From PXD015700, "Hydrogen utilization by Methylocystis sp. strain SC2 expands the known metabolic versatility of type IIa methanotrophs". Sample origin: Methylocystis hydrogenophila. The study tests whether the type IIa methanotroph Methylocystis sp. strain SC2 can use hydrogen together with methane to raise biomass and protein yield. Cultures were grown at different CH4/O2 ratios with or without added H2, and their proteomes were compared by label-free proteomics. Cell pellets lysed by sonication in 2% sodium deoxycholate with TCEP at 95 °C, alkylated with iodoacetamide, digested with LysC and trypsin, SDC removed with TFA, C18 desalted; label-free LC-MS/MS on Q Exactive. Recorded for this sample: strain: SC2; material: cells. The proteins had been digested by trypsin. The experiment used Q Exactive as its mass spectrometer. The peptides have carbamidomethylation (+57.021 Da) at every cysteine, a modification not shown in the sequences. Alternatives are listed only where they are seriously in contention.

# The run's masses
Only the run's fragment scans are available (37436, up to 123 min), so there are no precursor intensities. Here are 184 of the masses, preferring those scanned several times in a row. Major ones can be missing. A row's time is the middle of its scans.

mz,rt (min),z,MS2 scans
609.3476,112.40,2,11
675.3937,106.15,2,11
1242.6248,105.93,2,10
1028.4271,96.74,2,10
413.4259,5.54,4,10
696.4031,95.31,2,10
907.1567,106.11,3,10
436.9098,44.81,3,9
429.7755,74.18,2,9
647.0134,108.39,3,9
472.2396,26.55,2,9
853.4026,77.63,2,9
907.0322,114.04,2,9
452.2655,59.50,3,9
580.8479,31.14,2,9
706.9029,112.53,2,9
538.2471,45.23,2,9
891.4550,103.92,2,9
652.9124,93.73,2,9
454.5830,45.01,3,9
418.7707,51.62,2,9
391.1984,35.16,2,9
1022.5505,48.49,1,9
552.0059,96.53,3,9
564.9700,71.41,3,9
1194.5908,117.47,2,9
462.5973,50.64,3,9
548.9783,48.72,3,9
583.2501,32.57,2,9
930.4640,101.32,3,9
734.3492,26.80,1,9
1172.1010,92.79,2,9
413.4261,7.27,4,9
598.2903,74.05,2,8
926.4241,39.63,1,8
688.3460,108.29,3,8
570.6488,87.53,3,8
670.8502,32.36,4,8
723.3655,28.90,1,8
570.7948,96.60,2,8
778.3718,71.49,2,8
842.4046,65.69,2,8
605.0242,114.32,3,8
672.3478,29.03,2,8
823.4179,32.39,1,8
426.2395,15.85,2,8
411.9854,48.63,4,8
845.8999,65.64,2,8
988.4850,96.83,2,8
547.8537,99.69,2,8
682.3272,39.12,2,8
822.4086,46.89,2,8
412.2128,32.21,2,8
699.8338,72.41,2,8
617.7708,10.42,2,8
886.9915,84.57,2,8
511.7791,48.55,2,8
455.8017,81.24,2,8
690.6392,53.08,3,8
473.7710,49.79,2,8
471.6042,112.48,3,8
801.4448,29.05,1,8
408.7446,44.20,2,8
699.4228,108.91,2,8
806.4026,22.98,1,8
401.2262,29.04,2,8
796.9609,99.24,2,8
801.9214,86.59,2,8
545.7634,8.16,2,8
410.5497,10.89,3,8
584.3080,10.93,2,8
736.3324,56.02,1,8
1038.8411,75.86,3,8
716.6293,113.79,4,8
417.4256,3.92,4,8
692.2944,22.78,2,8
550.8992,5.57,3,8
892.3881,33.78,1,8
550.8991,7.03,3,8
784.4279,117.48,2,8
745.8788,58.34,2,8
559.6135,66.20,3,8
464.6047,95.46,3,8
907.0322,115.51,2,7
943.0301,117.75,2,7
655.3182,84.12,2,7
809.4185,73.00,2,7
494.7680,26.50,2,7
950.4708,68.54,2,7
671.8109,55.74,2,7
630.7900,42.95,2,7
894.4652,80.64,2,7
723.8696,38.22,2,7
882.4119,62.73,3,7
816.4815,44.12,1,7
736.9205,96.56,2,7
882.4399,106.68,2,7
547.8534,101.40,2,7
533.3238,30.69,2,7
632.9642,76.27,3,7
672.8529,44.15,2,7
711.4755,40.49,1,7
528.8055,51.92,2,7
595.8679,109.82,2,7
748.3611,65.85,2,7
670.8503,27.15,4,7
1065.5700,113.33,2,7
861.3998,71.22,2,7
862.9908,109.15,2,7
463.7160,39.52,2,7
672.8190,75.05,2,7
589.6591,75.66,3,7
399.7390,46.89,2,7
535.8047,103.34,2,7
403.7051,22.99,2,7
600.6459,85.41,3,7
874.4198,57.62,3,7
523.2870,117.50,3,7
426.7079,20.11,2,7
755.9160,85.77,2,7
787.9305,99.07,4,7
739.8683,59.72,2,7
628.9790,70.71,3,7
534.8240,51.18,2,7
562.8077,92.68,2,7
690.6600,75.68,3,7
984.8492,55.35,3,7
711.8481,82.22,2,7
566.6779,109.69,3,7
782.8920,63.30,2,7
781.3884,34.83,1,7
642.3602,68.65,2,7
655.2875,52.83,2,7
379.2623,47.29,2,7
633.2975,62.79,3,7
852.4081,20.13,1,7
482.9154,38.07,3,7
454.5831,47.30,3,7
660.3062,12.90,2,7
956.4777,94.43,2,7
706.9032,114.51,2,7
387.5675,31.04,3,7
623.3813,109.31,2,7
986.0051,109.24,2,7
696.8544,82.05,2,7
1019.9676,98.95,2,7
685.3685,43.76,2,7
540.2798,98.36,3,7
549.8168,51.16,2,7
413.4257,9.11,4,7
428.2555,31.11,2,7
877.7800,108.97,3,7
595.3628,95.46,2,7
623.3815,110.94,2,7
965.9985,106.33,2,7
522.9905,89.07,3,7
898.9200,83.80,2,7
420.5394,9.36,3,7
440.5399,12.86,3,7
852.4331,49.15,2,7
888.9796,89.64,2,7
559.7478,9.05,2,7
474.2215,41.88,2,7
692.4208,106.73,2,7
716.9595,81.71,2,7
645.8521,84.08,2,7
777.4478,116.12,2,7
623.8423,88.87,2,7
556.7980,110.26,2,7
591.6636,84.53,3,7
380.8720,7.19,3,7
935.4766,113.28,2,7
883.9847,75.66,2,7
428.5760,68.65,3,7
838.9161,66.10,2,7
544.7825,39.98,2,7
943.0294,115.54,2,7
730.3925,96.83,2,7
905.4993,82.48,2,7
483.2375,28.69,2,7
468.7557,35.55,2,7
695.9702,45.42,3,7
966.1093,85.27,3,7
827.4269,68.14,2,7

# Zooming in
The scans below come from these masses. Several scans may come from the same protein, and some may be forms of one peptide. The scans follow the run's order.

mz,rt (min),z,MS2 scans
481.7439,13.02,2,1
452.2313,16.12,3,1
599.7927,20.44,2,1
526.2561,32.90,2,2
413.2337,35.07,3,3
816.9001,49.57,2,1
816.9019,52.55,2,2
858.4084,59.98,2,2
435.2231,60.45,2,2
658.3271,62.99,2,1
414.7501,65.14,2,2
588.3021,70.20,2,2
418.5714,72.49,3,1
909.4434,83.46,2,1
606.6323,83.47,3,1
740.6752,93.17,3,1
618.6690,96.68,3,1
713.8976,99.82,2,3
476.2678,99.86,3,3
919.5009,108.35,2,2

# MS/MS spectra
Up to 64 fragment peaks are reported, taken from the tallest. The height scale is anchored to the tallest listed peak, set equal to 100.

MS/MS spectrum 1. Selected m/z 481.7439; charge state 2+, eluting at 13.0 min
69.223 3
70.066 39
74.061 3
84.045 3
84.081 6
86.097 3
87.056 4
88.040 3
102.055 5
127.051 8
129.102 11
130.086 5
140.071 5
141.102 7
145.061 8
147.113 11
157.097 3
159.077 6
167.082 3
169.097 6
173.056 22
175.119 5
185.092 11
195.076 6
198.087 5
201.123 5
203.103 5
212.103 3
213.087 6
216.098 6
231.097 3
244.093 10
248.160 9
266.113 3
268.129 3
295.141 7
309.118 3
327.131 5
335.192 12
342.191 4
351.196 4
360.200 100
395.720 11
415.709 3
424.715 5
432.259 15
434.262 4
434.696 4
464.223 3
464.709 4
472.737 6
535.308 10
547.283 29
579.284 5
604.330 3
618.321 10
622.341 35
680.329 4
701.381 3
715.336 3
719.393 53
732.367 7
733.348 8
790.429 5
Peptide matches: {"GDAPSTVSTK": "99%"}
Labelled peaks:
immonium P: 70.066
immonium T: 74.061
immonium K-NH3: 84.081
immonium D: 88.040
y1-H2O: 129.102
y1-NH3: 130.086
int(AP-CO): 141.102
a2: 145.061
y1: 147.113
int(PS-CO): 157.097
int(PS-H2O): 167.082
int(AP): 169.097
b2: 173.056
int(PS): 185.092
int(TV): 201.123
a3: 216.098
b3: 244.093
y2: 248.160
y3: 335.192
y7-H2O 2+: 351.196
y7 2+: 360.200
y8 2+: 395.720
y4: 434.262
prec-H2O 2+: 472.737
y5: 535.308
y6-H2O: 604.330
y6: 622.341
y7-H2O: 701.381
y7: 719.393
y8: 790.429

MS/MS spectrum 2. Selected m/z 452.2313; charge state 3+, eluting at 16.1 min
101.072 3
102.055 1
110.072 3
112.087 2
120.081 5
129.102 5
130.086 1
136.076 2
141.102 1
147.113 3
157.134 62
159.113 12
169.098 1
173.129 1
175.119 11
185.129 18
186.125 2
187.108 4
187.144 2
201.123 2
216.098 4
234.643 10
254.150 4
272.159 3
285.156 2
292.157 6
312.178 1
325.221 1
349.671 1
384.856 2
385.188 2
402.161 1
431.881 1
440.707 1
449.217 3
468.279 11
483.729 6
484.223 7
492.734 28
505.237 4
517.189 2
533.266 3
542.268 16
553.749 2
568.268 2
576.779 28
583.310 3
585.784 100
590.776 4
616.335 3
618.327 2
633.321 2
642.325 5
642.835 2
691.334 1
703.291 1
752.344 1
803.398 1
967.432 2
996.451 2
Peptide matches: {"ALSVSQADDHRR": "99%"}
Labelled peaks:
immonium Q: 101.072
immonium H: 110.072
immonium R-NH3: 112.087
a2: 157.134
int(SV-CO): 159.113
int(SV-H2O): 169.098
int(LS-CO): 173.129
y1: 175.119
b2: 185.129
int(SV): 187.108
int(LS): 201.123
int(SQ): 216.098
y3 2+: 234.643
b3-H2O: 254.150
b3: 272.159
y4 2+: 292.157
y5 2+: 349.671
y6 2+: 385.188
int(SQAD): 402.161
y7-NH3 2+: 440.707
y7 2+: 449.217
y3: 468.279
y8-H2O 2+: 483.729
y8-NH3 2+: 484.223
y8 2+: 492.734
y9-H2O 2+: 533.266
y9 2+: 542.268
y10-H2O 2+: 576.779
y4: 583.310
y10 2+: 585.784
y11-H2O 2+: 633.321
y11 2+: 642.325
y6-NH3: 752.344
y8-NH3: 967.432

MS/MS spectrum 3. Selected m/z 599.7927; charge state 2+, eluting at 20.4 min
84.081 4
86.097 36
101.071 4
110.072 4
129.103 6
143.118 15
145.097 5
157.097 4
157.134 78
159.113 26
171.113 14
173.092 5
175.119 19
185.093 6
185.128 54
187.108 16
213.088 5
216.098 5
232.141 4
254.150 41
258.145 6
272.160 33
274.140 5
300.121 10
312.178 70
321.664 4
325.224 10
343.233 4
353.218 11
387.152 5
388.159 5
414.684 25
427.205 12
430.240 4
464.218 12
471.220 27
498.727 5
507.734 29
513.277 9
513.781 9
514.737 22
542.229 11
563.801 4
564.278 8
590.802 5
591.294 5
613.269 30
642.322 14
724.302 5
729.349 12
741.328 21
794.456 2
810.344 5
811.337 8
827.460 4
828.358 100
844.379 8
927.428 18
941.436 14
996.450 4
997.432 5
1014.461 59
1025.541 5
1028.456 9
Compared with scan 2, the neutral mass is about 156.10 Da lighter. Recurring here: scan 2's b2, b3 and y1. Shifted by that mass, divided by the ion's charge: that scan's y3 to 312.178 (y2 here), y4 to 427.205 (y3 here), y8 2+ to 414.684 (y7 2+ here), y9 2+ to 464.218 (y8 2+ here), y10 2+ to 507.734 (y9 2+ here).
Peptide matches: {"ALSVSQADDHR": "99%"}
Labelled peaks:
immonium L/I: 86.097
immonium Q: 101.071
immonium H: 110.072
a2: 157.134
int(SV-CO): 159.113
y1: 175.119
b2: 185.128
int(SV): 187.108
int(SQ): 216.098
b3-H2O: 254.150
b3: 272.160
int(SVS): 274.140
y2: 312.178
b4-H2O: 353.218
y7 2+: 414.684
y3: 427.205
y8 2+: 464.218
y9-H2O 2+: 498.727
y9 2+: 507.734
y4: 542.229
y10 2+: 564.278
y5: 613.269
y6-NH3: 724.302
y6: 741.328
y7-H2O: 810.344
y7-NH3: 811.337
y7: 828.358
y8: 927.428
y9-H2O: 996.450
y9-NH3: 997.432
y9: 1014.461

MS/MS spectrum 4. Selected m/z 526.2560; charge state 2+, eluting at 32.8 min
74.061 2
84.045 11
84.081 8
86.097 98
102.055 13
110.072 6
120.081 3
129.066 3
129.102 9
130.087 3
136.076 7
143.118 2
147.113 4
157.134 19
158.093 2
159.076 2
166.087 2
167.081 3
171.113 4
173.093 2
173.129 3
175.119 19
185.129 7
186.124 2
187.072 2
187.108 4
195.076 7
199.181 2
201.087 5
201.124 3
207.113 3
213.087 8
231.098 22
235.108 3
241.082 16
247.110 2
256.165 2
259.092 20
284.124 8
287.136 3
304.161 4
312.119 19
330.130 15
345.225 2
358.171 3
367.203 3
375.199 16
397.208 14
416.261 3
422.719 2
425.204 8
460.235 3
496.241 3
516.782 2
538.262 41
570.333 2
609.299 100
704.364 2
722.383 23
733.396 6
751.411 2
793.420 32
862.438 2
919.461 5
Peptide matches: {"EEAIAYAER": "99%"}
Labelled peaks:
immonium E-H2O: 84.045
immonium L/I: 86.097
a1: 102.055
immonium Y: 136.076
int(AI-CO): 157.134
y1-NH3: 158.093
int(EA-CO): 173.093
y1: 175.119
int(AI): 185.129
int(EA): 201.087
int(AY-CO): 207.113
a2: 231.098
int(AY): 235.108
b2-H2O: 241.082
int(AIA): 256.165
b2: 259.092
y2-NH3: 287.136
y2: 304.161
b3-H2O: 312.119
b3: 330.130
y3-NH3: 358.171
y3: 375.199
b4-H2O: 425.204
b5-H2O: 496.241
y4: 538.262
y5: 609.299
y6: 722.383
y7: 793.420

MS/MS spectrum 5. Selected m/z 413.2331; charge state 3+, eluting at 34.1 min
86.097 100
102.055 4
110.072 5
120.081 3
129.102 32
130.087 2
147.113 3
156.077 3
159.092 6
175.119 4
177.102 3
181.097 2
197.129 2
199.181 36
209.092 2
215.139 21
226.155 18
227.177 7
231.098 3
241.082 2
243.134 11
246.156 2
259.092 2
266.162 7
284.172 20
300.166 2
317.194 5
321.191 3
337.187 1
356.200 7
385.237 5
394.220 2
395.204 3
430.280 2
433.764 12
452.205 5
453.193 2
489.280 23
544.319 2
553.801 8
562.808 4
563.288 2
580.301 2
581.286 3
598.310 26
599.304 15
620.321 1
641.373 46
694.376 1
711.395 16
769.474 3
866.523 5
Peptide matches: {"VE[+14.0157]EPKPNLAAR": "75%", "something else": "25%"}
Labelled peaks:
immonium L/I: 86.097
immonium E: 102.055
y1: 175.119
a2: 215.139
int(PK): 226.155
b2: 243.134
y2: 246.156
y3-NH3: 300.166
y3: 317.194
y6 2+: 321.191
y7 2+: 385.237
y4: 430.280
y8 2+: 433.764
y9-H2O 2+: 489.280
y5: 544.319
b5-NH3: 580.301
y6: 641.373
b6: 694.376
y7: 769.474
y8: 866.523

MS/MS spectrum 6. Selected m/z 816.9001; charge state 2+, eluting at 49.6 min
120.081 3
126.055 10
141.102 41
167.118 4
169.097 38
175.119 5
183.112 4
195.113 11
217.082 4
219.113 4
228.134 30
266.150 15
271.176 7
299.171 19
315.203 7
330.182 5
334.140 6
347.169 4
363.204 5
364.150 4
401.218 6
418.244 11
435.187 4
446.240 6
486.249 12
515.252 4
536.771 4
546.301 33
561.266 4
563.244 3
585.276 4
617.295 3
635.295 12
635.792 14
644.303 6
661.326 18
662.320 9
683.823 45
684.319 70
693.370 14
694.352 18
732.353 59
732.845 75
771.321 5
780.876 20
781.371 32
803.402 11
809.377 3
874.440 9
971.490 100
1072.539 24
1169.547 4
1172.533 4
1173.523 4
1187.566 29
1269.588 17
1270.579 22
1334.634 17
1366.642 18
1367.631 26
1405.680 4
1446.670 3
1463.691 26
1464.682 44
Peptide matches: {"AGVAFDTPAAADGAATAR": "99%"}
Labelled peaks:
immonium F: 120.081
y1: 175.119
int(DT): 217.082
int(AF): 219.113
b3: 228.134
a4: 271.176
b4: 299.171
int(AFD): 334.140
int(FDT): 364.150
y4-NH3: 401.218
y4: 418.244
int(AFDT): 435.187
b5: 446.240
y11 2+: 486.249
y12 2+: 536.771
y6: 546.301
b6: 561.266
y13-H2O 2+: 585.276
b7-H2O: 644.303
y7: 661.326
b7: 662.320
y9: 803.402
y10: 874.440
y11: 971.490
y12: 1072.539
y13-H2O: 1169.547
y13: 1187.566
y14: 1334.634
y15: 1405.680
Probable second peptide in the scan: APPPPGGSYDGVQSFR [z=2] - b2 169.097, b3 266.150, b4 363.204, y6 693.370, y11 1172.533, y12 1269.588, y13 1366.642, y14 1463.691

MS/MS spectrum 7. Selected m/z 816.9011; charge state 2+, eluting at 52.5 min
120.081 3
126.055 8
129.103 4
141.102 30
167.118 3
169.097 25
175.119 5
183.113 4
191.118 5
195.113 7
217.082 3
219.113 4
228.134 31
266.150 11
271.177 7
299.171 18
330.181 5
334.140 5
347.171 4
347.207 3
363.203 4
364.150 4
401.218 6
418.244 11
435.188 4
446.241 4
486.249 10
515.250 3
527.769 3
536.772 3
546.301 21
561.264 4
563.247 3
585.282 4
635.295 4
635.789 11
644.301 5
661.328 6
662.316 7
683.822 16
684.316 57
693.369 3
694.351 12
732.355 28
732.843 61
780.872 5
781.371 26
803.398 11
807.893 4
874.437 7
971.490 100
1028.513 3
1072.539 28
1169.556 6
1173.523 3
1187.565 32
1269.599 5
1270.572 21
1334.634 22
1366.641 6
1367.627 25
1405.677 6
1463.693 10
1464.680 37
The same precursor as scan 6, but 3 min later. Shared peaks include that scan's y10, y11, y11 2+, y12, y12 2+, y13, y14 and y15.
Peptide matches: {"AGVAFDTPAAADGAATAR": "99%"}
Labelled peaks:
immonium F: 120.081
int(PA-CO): 141.102
int(PA): 169.097
y1: 175.119
int(AF-CO): 191.118
int(DT): 217.082
int(AF): 219.113
b3: 228.134
a4: 271.177
b4: 299.171
y3-NH3: 330.181
int(AFD): 334.140
y3: 347.207
int(FDT): 364.150
y4-NH3: 401.218
y4: 418.244
int(AFDT): 435.188
b5: 446.241
y11 2+: 486.249
y12-H2O 2+: 527.769
y12 2+: 536.772
y6: 546.301
b6: 561.264
y13-H2O 2+: 585.282
b7-H2O: 644.301
y7: 661.328
b7: 662.316
y8: 732.355
y9: 803.398
prec-H2O 2+: 807.893
y10: 874.437
y11: 971.490
y12: 1072.539
y13-H2O: 1169.556
y13: 1187.565
y14: 1334.634
y15: 1405.677

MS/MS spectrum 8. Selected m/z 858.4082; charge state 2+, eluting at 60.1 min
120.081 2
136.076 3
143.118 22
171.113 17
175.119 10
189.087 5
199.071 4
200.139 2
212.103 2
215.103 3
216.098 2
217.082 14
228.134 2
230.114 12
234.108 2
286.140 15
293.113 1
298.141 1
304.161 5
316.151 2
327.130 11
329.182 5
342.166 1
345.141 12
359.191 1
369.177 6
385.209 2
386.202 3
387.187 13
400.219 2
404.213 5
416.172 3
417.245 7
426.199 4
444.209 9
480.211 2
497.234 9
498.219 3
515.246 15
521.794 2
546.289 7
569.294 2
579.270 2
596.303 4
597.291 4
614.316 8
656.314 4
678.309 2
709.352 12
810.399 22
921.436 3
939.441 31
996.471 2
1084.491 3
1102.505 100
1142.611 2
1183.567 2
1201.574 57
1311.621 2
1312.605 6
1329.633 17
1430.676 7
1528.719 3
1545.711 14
Peptide matches: {"AVDTQVYETYEIER": "99%"}
Labelled peaks:
immonium Y: 136.076
a2: 143.118
b2: 171.113
y1: 175.119
int(DT-CO): 189.087
int(DT-H2O): 199.071
int(QV-CO): 200.139
int(TQ-H2O): 212.103
int(VD): 215.103
int(DT): 217.082
int(QV): 228.134
int(TQ): 230.114
b3: 286.140
int(YE): 293.113
int(VDT-H2O): 298.141
y2: 304.161
int(VDT): 316.151
int(DTQ-H2O): 327.130
int(TQV): 329.182
int(DTQ): 345.141
a4: 359.191
b4-H2O: 369.177
b4: 387.187
y3-NH3: 400.219
y3: 417.245
int(VDTQ): 444.209
b5-H2O: 497.234
b5-NH3: 498.219
b5: 515.246
y4: 546.289
b6-H2O: 596.303
b6-NH3: 597.291
b6: 614.316
y10-H2O 2+: 656.314
y5: 709.352
y6: 810.399
y7-H2O: 921.436
y7: 939.441
y8-H2O: 1084.491
y8: 1102.505
y9-H2O: 1183.567
y9: 1201.574
y10-H2O: 1311.621
y10-NH3: 1312.605
y10: 1329.633
y11: 1430.676
y12: 1545.711

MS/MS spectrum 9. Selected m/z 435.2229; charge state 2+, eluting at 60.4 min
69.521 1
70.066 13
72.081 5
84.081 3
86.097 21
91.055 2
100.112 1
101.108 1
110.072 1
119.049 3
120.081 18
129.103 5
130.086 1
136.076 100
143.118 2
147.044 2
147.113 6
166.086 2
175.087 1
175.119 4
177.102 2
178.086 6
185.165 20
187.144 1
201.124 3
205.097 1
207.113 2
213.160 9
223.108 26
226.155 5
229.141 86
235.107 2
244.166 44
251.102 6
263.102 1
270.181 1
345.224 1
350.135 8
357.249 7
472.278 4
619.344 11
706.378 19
Peptide matches: {"YSFDLPK": "99%"}
Labelled peaks:
immonium P: 70.066
immonium K-NH3: 84.081
immonium L/I: 86.097
immonium K: 101.108
immonium F: 120.081
y1-H2O: 129.103
y1-NH3: 130.086
immonium Y: 136.076
y1: 147.113
int(SF-CO): 207.113
a2: 223.108
y2-H2O: 226.155
int(SF): 235.107
y2: 244.166
b2: 251.102
int(FD): 263.102
int(SFD): 350.135
y3: 357.249
y4: 472.278
y5: 619.344
y6: 706.378

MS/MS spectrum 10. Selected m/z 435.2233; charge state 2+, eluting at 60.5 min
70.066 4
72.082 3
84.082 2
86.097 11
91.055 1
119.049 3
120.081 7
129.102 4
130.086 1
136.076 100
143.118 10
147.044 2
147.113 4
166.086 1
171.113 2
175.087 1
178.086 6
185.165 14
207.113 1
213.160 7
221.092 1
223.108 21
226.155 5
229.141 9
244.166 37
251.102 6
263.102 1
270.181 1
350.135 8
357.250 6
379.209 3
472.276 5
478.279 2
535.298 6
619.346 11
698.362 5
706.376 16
The same precursor as scan 9 and at about the same time. Shared peaks include scan 9's b2, y1, y2, y3, y4, y5 and y6.
Peptide matches: {"YSFDLPK": "99%"}
Labelled peaks:
immonium P: 70.066
immonium K-NH3: 84.082
immonium L/I: 86.097
immonium F: 120.081
y1-H2O: 129.102
y1-NH3: 130.086
immonium Y: 136.076
y1: 147.113
a2: 223.108
y2-H2O: 226.155
y2: 244.166
b2: 251.102
int(FD): 263.102
int(SFD): 350.135
y3: 357.250
y4: 472.276
y5: 619.346
y6: 706.376

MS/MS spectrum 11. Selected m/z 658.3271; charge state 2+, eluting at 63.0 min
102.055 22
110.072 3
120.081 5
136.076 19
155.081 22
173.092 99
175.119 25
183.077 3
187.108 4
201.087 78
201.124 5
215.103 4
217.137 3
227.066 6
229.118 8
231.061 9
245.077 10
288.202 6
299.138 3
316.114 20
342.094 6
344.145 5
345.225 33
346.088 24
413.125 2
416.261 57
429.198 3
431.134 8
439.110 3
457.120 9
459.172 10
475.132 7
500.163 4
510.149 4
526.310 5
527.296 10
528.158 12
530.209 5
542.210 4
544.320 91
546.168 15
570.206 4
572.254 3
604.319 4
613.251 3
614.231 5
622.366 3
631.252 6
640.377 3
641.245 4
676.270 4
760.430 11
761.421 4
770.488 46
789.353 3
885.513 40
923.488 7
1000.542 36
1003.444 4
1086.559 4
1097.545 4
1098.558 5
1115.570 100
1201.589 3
Peptide matches: {"AEDDDLLQAGLR": "99%"}
Labelled peaks:
immonium E: 102.055
a2: 173.092
y1: 175.119
b2-H2O: 183.077
b2: 201.087
int(ED-H2O): 227.066
int(DD): 231.061
int(ED): 245.077
y2: 288.202
b3: 316.114
int(DDL): 344.145
y3: 345.225
int(DDD): 346.088
y4: 416.261
int(DDDL): 459.172
int(EDDD): 475.132
y5-NH3: 527.296
b5-H2O: 528.158
y5: 544.320
b5: 546.168
y6-NH3: 640.377
b6-H2O: 641.245
y7: 770.488
y8: 885.513
y9: 1000.542
y10: 1115.570
Probable second peptide in the scan: LDYYTSNIGLR [z=2] - b2 229.118, y7 760.430, y8 923.488, y9 1086.559, y10 1201.589

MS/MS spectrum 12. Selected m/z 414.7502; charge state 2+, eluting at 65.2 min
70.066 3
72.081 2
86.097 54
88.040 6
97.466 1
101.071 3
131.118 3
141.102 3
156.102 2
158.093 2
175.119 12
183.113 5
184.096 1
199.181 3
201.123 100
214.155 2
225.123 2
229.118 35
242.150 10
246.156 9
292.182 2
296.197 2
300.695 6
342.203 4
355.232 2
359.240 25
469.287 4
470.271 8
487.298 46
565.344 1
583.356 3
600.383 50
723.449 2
Peptide matches: {"DLLQLAR": "99%"}
Labelled peaks:
immonium L/I: 86.097
a1: 88.040
immonium Q: 101.071
y1-NH3: 158.093
y1: 175.119
a2: 201.123
int(LQ-CO): 214.155
b2: 229.118
int(LQ): 242.150
y2: 246.156
y5-NH3 2+: 292.182
y5 2+: 300.695
b3: 342.203
int(LLQ): 355.232
y3: 359.240
y4-H2O: 469.287
y4-NH3: 470.271
y4: 487.298
y5: 600.383

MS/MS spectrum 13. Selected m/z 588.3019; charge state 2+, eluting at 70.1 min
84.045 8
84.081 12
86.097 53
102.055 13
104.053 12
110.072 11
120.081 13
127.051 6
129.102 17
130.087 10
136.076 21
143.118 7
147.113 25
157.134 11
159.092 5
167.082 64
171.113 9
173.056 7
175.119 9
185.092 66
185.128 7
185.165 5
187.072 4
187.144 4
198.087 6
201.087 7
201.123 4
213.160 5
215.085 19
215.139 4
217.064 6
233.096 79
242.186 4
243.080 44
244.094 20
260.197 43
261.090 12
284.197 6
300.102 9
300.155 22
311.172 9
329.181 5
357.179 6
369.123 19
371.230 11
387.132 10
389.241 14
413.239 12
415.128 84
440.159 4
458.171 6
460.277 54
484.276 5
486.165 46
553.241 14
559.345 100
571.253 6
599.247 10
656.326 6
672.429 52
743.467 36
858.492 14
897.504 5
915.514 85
Peptide matches: {"EMGDAIVAELK": "99%"}
Labelled peaks:
immonium E-H2O: 84.045
immonium K-NH3: 84.081
immonium L/I: 86.097
a1: 102.055
immonium M: 104.053
y1-H2O: 129.102
y1-NH3: 130.087
int(VA-CO): 143.118
y1: 147.113
int(AI-CO): 157.134
int(VA): 171.113
int(GD): 173.056
int(AI): 185.128
int(IV-CO): 185.165
int(DA): 187.072
int(AE): 201.087
int(IV): 213.160
a2: 233.096
y2-H2O: 242.186
b2-H2O: 243.080
int(GDA): 244.094
y2: 260.197
b2: 261.090
int(AIV): 284.197
b3-H2O: 300.102
int(DAI): 300.155
int(GDAI): 357.179
y3-H2O: 371.230
y3: 389.241
int(IVAE): 413.239
b4-H2O: 415.128
y4: 460.277
b5-H2O: 486.165
y5: 559.345
b6-H2O: 599.247
y6: 672.429
y7: 743.467
y8: 858.492
y9-H2O: 897.504
y9: 915.514

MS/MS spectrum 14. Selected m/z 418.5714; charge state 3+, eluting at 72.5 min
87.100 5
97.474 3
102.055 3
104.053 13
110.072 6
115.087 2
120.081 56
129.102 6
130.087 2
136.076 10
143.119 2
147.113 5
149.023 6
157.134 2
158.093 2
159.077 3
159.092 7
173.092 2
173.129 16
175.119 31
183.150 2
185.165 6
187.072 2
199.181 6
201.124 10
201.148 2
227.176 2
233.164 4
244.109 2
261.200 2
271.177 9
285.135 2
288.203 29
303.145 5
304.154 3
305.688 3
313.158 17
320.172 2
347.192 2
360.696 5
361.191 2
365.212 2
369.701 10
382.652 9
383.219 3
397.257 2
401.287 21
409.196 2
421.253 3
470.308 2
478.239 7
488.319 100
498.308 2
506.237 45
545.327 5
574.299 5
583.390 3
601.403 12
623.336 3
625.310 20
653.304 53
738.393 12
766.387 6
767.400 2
Peptide matches: {"YRGEFLSLIR": "99%"}
Labelled peaks:
immonium E: 102.055
immonium F: 120.081
immonium Y: 136.076
y1-NH3: 158.093
int(GE-CO): 159.077
int(LS-CO): 173.129
y1: 175.119
int(GE): 187.072
int(LI-CO): 199.181
int(LS): 201.124
y3 2+: 201.148
int(LI): 227.176
y2-NH3: 271.177
y2: 288.203
b2-NH3: 303.145
b2: 320.172
y3: 401.287
y4-H2O: 470.308
a4: 478.239
y4: 488.319
b4: 506.237
y5-H2O: 583.390
y5: 601.403
a5: 625.310
b5: 653.304
a6: 738.393
b6: 766.387

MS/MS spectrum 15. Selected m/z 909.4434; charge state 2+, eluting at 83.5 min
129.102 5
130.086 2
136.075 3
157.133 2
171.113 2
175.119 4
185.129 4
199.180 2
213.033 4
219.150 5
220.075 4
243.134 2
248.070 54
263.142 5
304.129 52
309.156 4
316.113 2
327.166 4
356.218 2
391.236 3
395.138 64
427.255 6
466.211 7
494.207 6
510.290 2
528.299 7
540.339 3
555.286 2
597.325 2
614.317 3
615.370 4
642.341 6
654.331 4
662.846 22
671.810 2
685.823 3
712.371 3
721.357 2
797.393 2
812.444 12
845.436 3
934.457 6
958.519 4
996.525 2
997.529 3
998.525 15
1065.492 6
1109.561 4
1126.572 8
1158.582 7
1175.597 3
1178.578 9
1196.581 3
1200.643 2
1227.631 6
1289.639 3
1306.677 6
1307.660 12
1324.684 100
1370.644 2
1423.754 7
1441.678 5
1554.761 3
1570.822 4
Peptide matches: {"SCFVPTQWGLNHMLK": "99%"}
Labelled peaks:
y1-H2O: 129.102
y1-NH3: 130.086
int(GL): 171.113
a2: 220.075
b2: 248.070
int(PTQ-H2O): 309.156
int(PTQ): 327.166
y3: 391.236
b3: 395.138
a4: 466.211
b4: 494.207
y4-H2O: 510.290
y4: 528.299
y9-NH3 2+: 555.286
y10 2+: 614.317
y5: 642.341
y11-NH3 2+: 654.331
y11 2+: 662.846
y7: 812.444
y8: 998.525
y9-NH3: 1109.561
y10: 1227.631
y11-H2O: 1306.677
y11-NH3: 1307.660
y11: 1324.684
y12: 1423.754
y13: 1570.822

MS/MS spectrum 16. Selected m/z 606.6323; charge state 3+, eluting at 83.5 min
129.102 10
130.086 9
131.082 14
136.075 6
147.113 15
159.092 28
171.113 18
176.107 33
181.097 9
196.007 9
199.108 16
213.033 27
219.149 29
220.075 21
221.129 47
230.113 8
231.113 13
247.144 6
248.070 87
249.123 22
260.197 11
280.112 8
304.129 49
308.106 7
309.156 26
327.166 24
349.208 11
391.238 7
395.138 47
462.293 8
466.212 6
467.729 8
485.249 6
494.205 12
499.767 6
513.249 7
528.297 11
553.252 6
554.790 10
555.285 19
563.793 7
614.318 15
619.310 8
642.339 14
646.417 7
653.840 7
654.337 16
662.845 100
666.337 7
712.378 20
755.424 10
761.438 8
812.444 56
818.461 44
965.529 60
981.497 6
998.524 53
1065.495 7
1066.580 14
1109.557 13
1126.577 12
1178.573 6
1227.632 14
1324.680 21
The same neutral mass as scan 15, in a different charge state and at about the same time. The peaks in common include scan 15's y4, y5, y7, y8, y10, y10 2+, y11 and y11 2+.
Peptide matches: {"SCFVPTQWGLNHMLK": "99%"}
Labelled peaks:
y1-H2O: 129.102
y1-NH3: 130.086
y1: 147.113
immonium W: 159.092
int(GL): 171.113
int(PT-H2O): 181.097
int(PT): 199.108
int(FV-CO): 219.149
a2: 220.075
int(TQ): 230.113
int(FV): 247.144
b2: 248.070
y2: 260.197
int(CF-CO): 280.112
int(CF): 308.106
int(PTQ-H2O): 309.156
int(PTQ): 327.166
y3: 391.238
b3: 395.138
a4: 466.212
int(QWGL): 485.249
b4: 494.205
y8 2+: 499.767
int(PTQW): 513.249
y4: 528.297
y9-NH3 2+: 555.285
y9 2+: 563.793
y10 2+: 614.318
y5: 642.339
y11-H2O 2+: 653.840
y11-NH3 2+: 654.337
y11 2+: 662.845
y12 2+: 712.378
y6: 755.424
y7: 812.444
y8-NH3: 981.497
y8: 998.524
y9-NH3: 1109.557
y9: 1126.577
y10: 1227.632
y11: 1324.680
Probable second peptide in the scan: FTFGDALLTTK [z=2] - b2 249.123, y3 349.208, y4 462.293, y6 646.417, y7 761.438, y8 818.461, y9 965.529, y10 1066.580

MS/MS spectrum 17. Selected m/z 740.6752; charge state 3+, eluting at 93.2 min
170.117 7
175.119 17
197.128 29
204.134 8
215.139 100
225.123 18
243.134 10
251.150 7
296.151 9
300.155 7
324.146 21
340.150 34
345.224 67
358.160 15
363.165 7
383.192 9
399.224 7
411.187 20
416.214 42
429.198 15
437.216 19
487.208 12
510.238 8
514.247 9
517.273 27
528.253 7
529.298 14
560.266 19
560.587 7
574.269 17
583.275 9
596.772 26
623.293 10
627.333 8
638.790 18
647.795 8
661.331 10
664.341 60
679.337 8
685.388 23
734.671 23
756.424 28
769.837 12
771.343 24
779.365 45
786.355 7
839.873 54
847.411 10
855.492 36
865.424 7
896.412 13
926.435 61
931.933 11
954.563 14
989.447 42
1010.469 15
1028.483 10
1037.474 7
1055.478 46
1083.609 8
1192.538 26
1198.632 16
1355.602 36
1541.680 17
Peptide matches: {"EIDAIHWYHEFDFGN[+0.9840]GLR": "98%"}
Labelled peaks:
y1: 175.119
a2: 215.139
b2-H2O: 225.123
b2: 243.134
int(IH): 251.150
int(HW-CO): 296.151
int(IDA): 300.155
int(HW): 324.146
b3-H2O: 340.150
y3: 345.224
b3: 358.160
b4-H2O: 411.187
b4: 429.198
int(DAIH): 437.216
int(HWY): 487.208
y5: 517.273
b9-H2O 2+: 574.269
b9 2+: 583.275
y10 2+: 596.772
b10-H2O 2+: 638.790
b10 2+: 647.795
b6-H2O: 661.331
y6: 664.341
b6: 679.337
prec-H2O 3+: 734.671
b12-H2O 2+: 769.837
y12 2+: 771.343
y7: 779.365
y13 2+: 839.873
b7-H2O: 847.411
b7: 865.424
y14 2+: 896.412
y8: 926.435
y15 2+: 931.933
y16 2+: 989.447
b8-H2O: 1010.469
b8: 1028.483
y9-H2O: 1037.474
y9: 1055.478
y10: 1192.538
y11: 1355.602
y12: 1541.680

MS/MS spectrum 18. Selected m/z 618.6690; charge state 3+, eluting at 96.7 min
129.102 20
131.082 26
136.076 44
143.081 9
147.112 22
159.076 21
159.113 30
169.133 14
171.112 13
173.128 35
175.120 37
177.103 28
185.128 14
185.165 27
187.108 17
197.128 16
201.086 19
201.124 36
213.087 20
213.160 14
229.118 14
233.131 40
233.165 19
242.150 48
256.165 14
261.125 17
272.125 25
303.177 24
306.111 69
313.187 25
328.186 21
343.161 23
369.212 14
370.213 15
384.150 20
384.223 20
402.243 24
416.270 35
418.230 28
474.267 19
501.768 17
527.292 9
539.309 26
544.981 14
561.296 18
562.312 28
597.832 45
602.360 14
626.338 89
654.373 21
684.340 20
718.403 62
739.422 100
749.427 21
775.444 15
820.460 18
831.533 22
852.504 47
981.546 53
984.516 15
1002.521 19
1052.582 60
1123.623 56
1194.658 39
Peptide matches: {"SAM[+15.9949]LGALAAAEIISHVGAR": "99%"}
Labelled peaks:
a2: 131.082
int(AA): 143.081
b2: 159.076
int(LG): 171.112
int(IS-CO): 173.128
y1: 175.120
int(AL): 185.128
int(AE): 201.086
int(IS): 201.124
int(M[+15.9949]L-CO): 233.131
int(LGA): 242.150
int(ALA): 256.165
int(M[+15.9949]L): 261.125
int(AAE): 272.125
y3: 303.177
b3: 306.111
int(GALA): 313.187
int(AAAE): 343.161
y7 2+: 370.213
y4: 402.243
y5: 539.309
y11 2+: 562.312
y12 2+: 597.832
y6: 626.338
y13 2+: 654.373
y15 2+: 718.403
y7: 739.422
y8: 852.504
y9: 981.546
y10: 1052.582
y11: 1123.623
y12: 1194.658

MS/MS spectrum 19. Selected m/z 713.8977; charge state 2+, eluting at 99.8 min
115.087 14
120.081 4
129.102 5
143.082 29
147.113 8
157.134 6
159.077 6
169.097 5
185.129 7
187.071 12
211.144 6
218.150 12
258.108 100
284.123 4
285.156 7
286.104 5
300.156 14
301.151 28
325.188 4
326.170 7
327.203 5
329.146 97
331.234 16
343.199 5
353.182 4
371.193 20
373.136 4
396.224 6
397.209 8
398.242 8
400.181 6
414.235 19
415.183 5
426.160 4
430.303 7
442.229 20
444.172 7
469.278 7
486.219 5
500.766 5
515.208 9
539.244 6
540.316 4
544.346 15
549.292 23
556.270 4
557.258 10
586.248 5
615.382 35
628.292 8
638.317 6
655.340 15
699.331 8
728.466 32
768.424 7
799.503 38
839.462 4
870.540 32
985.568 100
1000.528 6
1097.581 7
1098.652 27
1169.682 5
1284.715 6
Peptide matches: {"AADAIDAAIANVLAK": "99%"}
Labelled peaks:
a2: 115.087
y1-H2O: 129.102
b2: 143.082
y1: 147.113
int(AI-CO): 157.134
int(AD-CO): 159.077
int(AI): 185.129
int(AD): 187.071
y2: 218.150
b3: 258.108
int(ANV): 285.156
int(DAI): 300.156
a4: 301.151
int(NVL): 327.203
b4: 329.146
y3: 331.234
int(ADAI): 371.193
int(IANV): 398.242
a5: 414.235
int(DAID): 415.183
y4: 430.303
b5: 442.229
b6-H2O: 539.244
y5: 544.346
b6: 557.258
y6: 615.382
b7: 628.292
b8: 699.331
y7: 728.466
y8: 799.503
y9: 870.540
y10: 985.568
y11: 1098.652
y12: 1169.682
y13: 1284.715

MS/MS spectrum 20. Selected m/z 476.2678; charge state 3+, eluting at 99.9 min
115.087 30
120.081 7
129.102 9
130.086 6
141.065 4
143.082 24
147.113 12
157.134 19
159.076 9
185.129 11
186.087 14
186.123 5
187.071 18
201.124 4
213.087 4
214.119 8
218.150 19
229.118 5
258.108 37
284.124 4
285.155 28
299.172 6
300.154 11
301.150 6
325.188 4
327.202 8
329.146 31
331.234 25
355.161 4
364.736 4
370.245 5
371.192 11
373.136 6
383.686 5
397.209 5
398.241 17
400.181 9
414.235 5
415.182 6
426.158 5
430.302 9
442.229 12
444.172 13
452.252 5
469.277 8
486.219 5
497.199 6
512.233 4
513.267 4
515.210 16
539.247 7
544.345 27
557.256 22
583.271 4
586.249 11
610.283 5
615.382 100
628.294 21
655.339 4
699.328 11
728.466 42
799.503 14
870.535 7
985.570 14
Same neutral mass as scan 19, at another charge and at about the same time. Shared peaks include that scan's y3, y4, y5, y6, y7, y8, y9 and y10.
Peptide matches: {"AADAIDAAIANVLAK": "99%"}
Labelled peaks:
a2: 115.087
y1-H2O: 129.102
y1-NH3: 130.086
b2: 143.082
y1: 147.113
int(AI-CO): 157.134
int(AD-CO): 159.076
int(AI): 185.129
int(AN): 186.087
int(NV-CO): 186.123
int(AD): 187.071
y2-NH3: 201.124
int(NV): 214.119
y2: 218.150
int(ID): 229.118
b3: 258.108
int(ANV): 285.155
int(IAN): 299.172
int(DAI): 300.154
a4: 301.150
int(NVL): 327.202
b4: 329.146
y3: 331.234
y7 2+: 364.736
int(ADAI): 371.192
int(IANV): 398.241
a5: 414.235
int(DAID): 415.182
y4: 430.302
b5: 442.229
b6-H2O: 539.247
y5: 544.345
b6: 557.256
b7-H2O: 610.283
y6: 615.382
b7: 628.294
b8: 699.328
y7: 728.466
y8: 799.503
y9: 870.535
y10: 985.570

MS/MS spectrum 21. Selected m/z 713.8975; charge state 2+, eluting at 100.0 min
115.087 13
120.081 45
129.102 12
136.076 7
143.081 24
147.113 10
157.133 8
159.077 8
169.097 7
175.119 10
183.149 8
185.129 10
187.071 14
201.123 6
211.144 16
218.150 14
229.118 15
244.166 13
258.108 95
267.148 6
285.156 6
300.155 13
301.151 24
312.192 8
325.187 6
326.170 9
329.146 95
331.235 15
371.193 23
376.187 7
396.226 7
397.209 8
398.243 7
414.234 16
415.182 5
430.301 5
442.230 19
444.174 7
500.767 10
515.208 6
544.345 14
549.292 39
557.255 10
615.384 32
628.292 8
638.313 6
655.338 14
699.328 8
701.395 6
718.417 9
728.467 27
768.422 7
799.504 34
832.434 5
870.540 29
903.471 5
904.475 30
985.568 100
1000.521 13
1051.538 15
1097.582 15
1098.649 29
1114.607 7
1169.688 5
Same precursor as scan 19 and at about the same time. Shared peaks include that scan's y5, y6, y7, y8, y9, y10, y11 and y12.
Peptide matches: {"AADAIDAAIANVLAK": "99%"}
Labelled peaks:
a2: 115.087
y1-H2O: 129.102
b2: 143.081
y1: 147.113
int(AI-CO): 157.133
int(AD-CO): 159.077
int(AI): 185.129
int(AD): 187.071
y2-NH3: 201.123
y2: 218.150
int(ID): 229.118
b3: 258.108
int(ANV): 285.156
int(DAI): 300.155
a4: 301.151
b4: 329.146
y3: 331.235
int(ADAI): 371.193
int(IANV): 398.243
a5: 414.234
int(DAID): 415.182
y4: 430.301
b5: 442.230
y5: 544.345
b6: 557.255
y6: 615.384
b7: 628.292
b8: 699.328
y7: 728.467
y8: 799.504
y9: 870.540
y10: 985.568
y11: 1098.649
y12: 1169.688

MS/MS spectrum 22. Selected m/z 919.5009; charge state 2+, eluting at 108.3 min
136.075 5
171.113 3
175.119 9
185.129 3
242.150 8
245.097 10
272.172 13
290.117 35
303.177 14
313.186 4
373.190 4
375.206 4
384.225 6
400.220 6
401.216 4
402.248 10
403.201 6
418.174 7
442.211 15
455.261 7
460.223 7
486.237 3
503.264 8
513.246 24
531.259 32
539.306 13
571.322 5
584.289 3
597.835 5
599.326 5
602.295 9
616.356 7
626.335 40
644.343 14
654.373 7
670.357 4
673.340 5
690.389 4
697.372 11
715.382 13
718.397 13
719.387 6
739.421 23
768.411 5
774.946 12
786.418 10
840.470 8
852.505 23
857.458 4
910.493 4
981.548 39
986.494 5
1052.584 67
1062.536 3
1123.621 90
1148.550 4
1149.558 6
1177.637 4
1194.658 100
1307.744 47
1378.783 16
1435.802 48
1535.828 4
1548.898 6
Relative to scan 18, the neutral mass is about 16.00 Da lighter. Shared peaks include scan 18's y7, y8, y9, y10, y11, y12, y12 2+ and y13 2+. Moved by the same mass: scan 18's b3 to 290.117.
Peptide matches: {"SAMLGALAAAEIISHVGAR": "99%"}
Labelled peaks:
int(LG): 171.113
y1: 175.119
int(AL): 185.129
int(LGA): 242.150
b3: 290.117
y3: 303.177
int(GALA): 313.186
int(AMLG): 373.190
a4: 375.206
y4: 402.248
b4: 403.201
b5-H2O: 442.211
b5: 460.223
a6: 503.264
b6-H2O: 513.246
b6: 531.259
y5: 539.306
y12 2+: 597.835
y6: 626.335
b7: 644.343
y13 2+: 654.373
b8-H2O: 697.372
b8: 715.382
y7: 739.421
b16 2+: 768.411
y16 2+: 774.946
b9: 786.418
y17 2+: 840.470
y8: 852.505
b10: 857.458
prec-H2O 2+: 910.493
y9: 981.548
b11: 986.494
y10: 1052.584
y11: 1123.621
y12-NH3: 1177.637
y12: 1194.658
y13: 1307.744
y14: 1378.783
y15: 1435.802
b16: 1535.828
y16: 1548.898

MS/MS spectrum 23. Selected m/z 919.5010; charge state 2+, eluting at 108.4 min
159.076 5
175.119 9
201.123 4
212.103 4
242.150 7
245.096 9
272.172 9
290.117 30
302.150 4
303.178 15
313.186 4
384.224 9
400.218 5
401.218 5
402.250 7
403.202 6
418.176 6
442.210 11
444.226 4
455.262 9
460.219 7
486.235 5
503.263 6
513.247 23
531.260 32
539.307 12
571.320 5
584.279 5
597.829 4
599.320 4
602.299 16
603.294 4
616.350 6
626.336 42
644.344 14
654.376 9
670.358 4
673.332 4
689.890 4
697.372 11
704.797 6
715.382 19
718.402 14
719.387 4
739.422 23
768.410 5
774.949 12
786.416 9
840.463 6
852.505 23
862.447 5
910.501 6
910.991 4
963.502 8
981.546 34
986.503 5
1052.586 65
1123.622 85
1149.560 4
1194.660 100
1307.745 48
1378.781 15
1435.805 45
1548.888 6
Same precursor as scan 22 and at about the same time. Recurring here: scan 22's y12 2+, y13, y13 2+, y14, y15, y16, y16 2+ and y17 2+.
Peptide matches: {"SAMLGALAAAEIISHVGAR": "99%"}
Labelled peaks:
b2: 159.076
y1: 175.119
int(IS): 201.123
int(LGA): 242.150
b3: 290.117
y3: 303.178
int(GALA): 313.186
y4: 402.250
b4: 403.202
b5-H2O: 442.210
b5: 460.219
a6: 503.263
b6-H2O: 513.247
b6: 531.260
y5: 539.307
y12 2+: 597.829
a7: 616.350
y6: 626.336
b7: 644.344
y13 2+: 654.376
y14 2+: 689.890
b8-H2O: 697.372
b8: 715.382
y15 2+: 718.402
y7: 739.422
b16 2+: 768.410
y16 2+: 774.949
b9: 786.416
y17 2+: 840.463
y8: 852.505
prec-H2O 2+: 910.501
prec-NH3 2+: 910.991
y9: 981.546
b11: 986.503
y10: 1052.586
y11: 1123.622
y12: 1194.660
y13: 1307.745
y14: 1378.781
y15: 1435.805
y16: 1548.888

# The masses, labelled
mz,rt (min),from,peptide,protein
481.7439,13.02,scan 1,GDAPSTVSTK,leuB
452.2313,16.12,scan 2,ALSVSQADDHRR,DUF1698 domain-containing protein (A0A3G8M478)
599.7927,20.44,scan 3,ALSVSQADDHR,DUF1698 domain-containing protein (A0A3G8M478)
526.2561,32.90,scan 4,EEAIAYAER,ETC complex I subunit (A0A3G8M3J5)
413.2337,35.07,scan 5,VE[+14.0157]EPKPNLAAR (uncertain),"ETC complex I subunit (A0A3G8M3J5), if the peptide is right"
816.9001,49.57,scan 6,AGVAFDTPAAADGAATAR,Adenosine kinase (A0ABX6EHK6)
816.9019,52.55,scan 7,AGVAFDTPAAADGAATAR,Adenosine kinase (A0ABX6EHK6)
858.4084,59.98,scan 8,AVDTQVYETYEIER,leuB
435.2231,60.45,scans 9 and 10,YSFDLPK,leuB
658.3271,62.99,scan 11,AEDDDLLQAGLR,Adenosine kinase (A0ABX6EHK6)
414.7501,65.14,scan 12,DLLQLAR,Adenosine kinase (A0ABX6EHK6)
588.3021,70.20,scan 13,EMGDAIVAELK,leuB
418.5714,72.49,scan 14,YRGEFLSLIR,Adenosine kinase (A0ABX6EHK6)
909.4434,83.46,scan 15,SCFVPTQWGLNHMLK,DUF1698 domain-containing protein (A0A3G8M478)
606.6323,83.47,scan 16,SCFVPTQWGLNHMLK,DUF1698 domain-containing protein (A0A3G8M478)
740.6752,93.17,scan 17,EIDAIHWYHEFDFGN[+0.9840]GLR,DUF1698 domain-containing protein (A0A3G8M478)
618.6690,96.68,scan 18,SAM[+15.9949]LGALAAAEIISHVGAR,Adenosine kinase (A0ABX6EHK6)
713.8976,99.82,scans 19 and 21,AADAIDAAIANVLAK,leuB
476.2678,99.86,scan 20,AADAIDAAIANVLAK,leuB
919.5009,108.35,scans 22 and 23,SAMLGALAAAEIISHVGAR,Adenosine kinase (A0ABX6EHK6)

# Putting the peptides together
- Scans 1, 8, 9, 10, 13, 19, 20 and 21: 5 peptides of 3-isopropylmalate dehydrogenase (leuB, A0ABX6EIH5, Methylocystis rosea). These scans cover residues 159-172, 315-336 and 345-365 of its 369 residues.
- Scans 2, 3, 15, 16 and 17: 4 peptides of DUF1698 domain-containing protein (EHO51_02735, A0A3G8M478, Methylocystis rosea). These scans cover residues 15-44 and 187-201 of its 279 residues.
- Scans 6, 7, 11, 12, 14, 18, 22 and 23: 5 peptides of Adenosine kinase (F7D13_08790, A0ABX6EHK6, Methylocystis rosea). These scans cover residues 21-32, 98-115, 197-206, 299-317 and 321-327 of its 333 residues.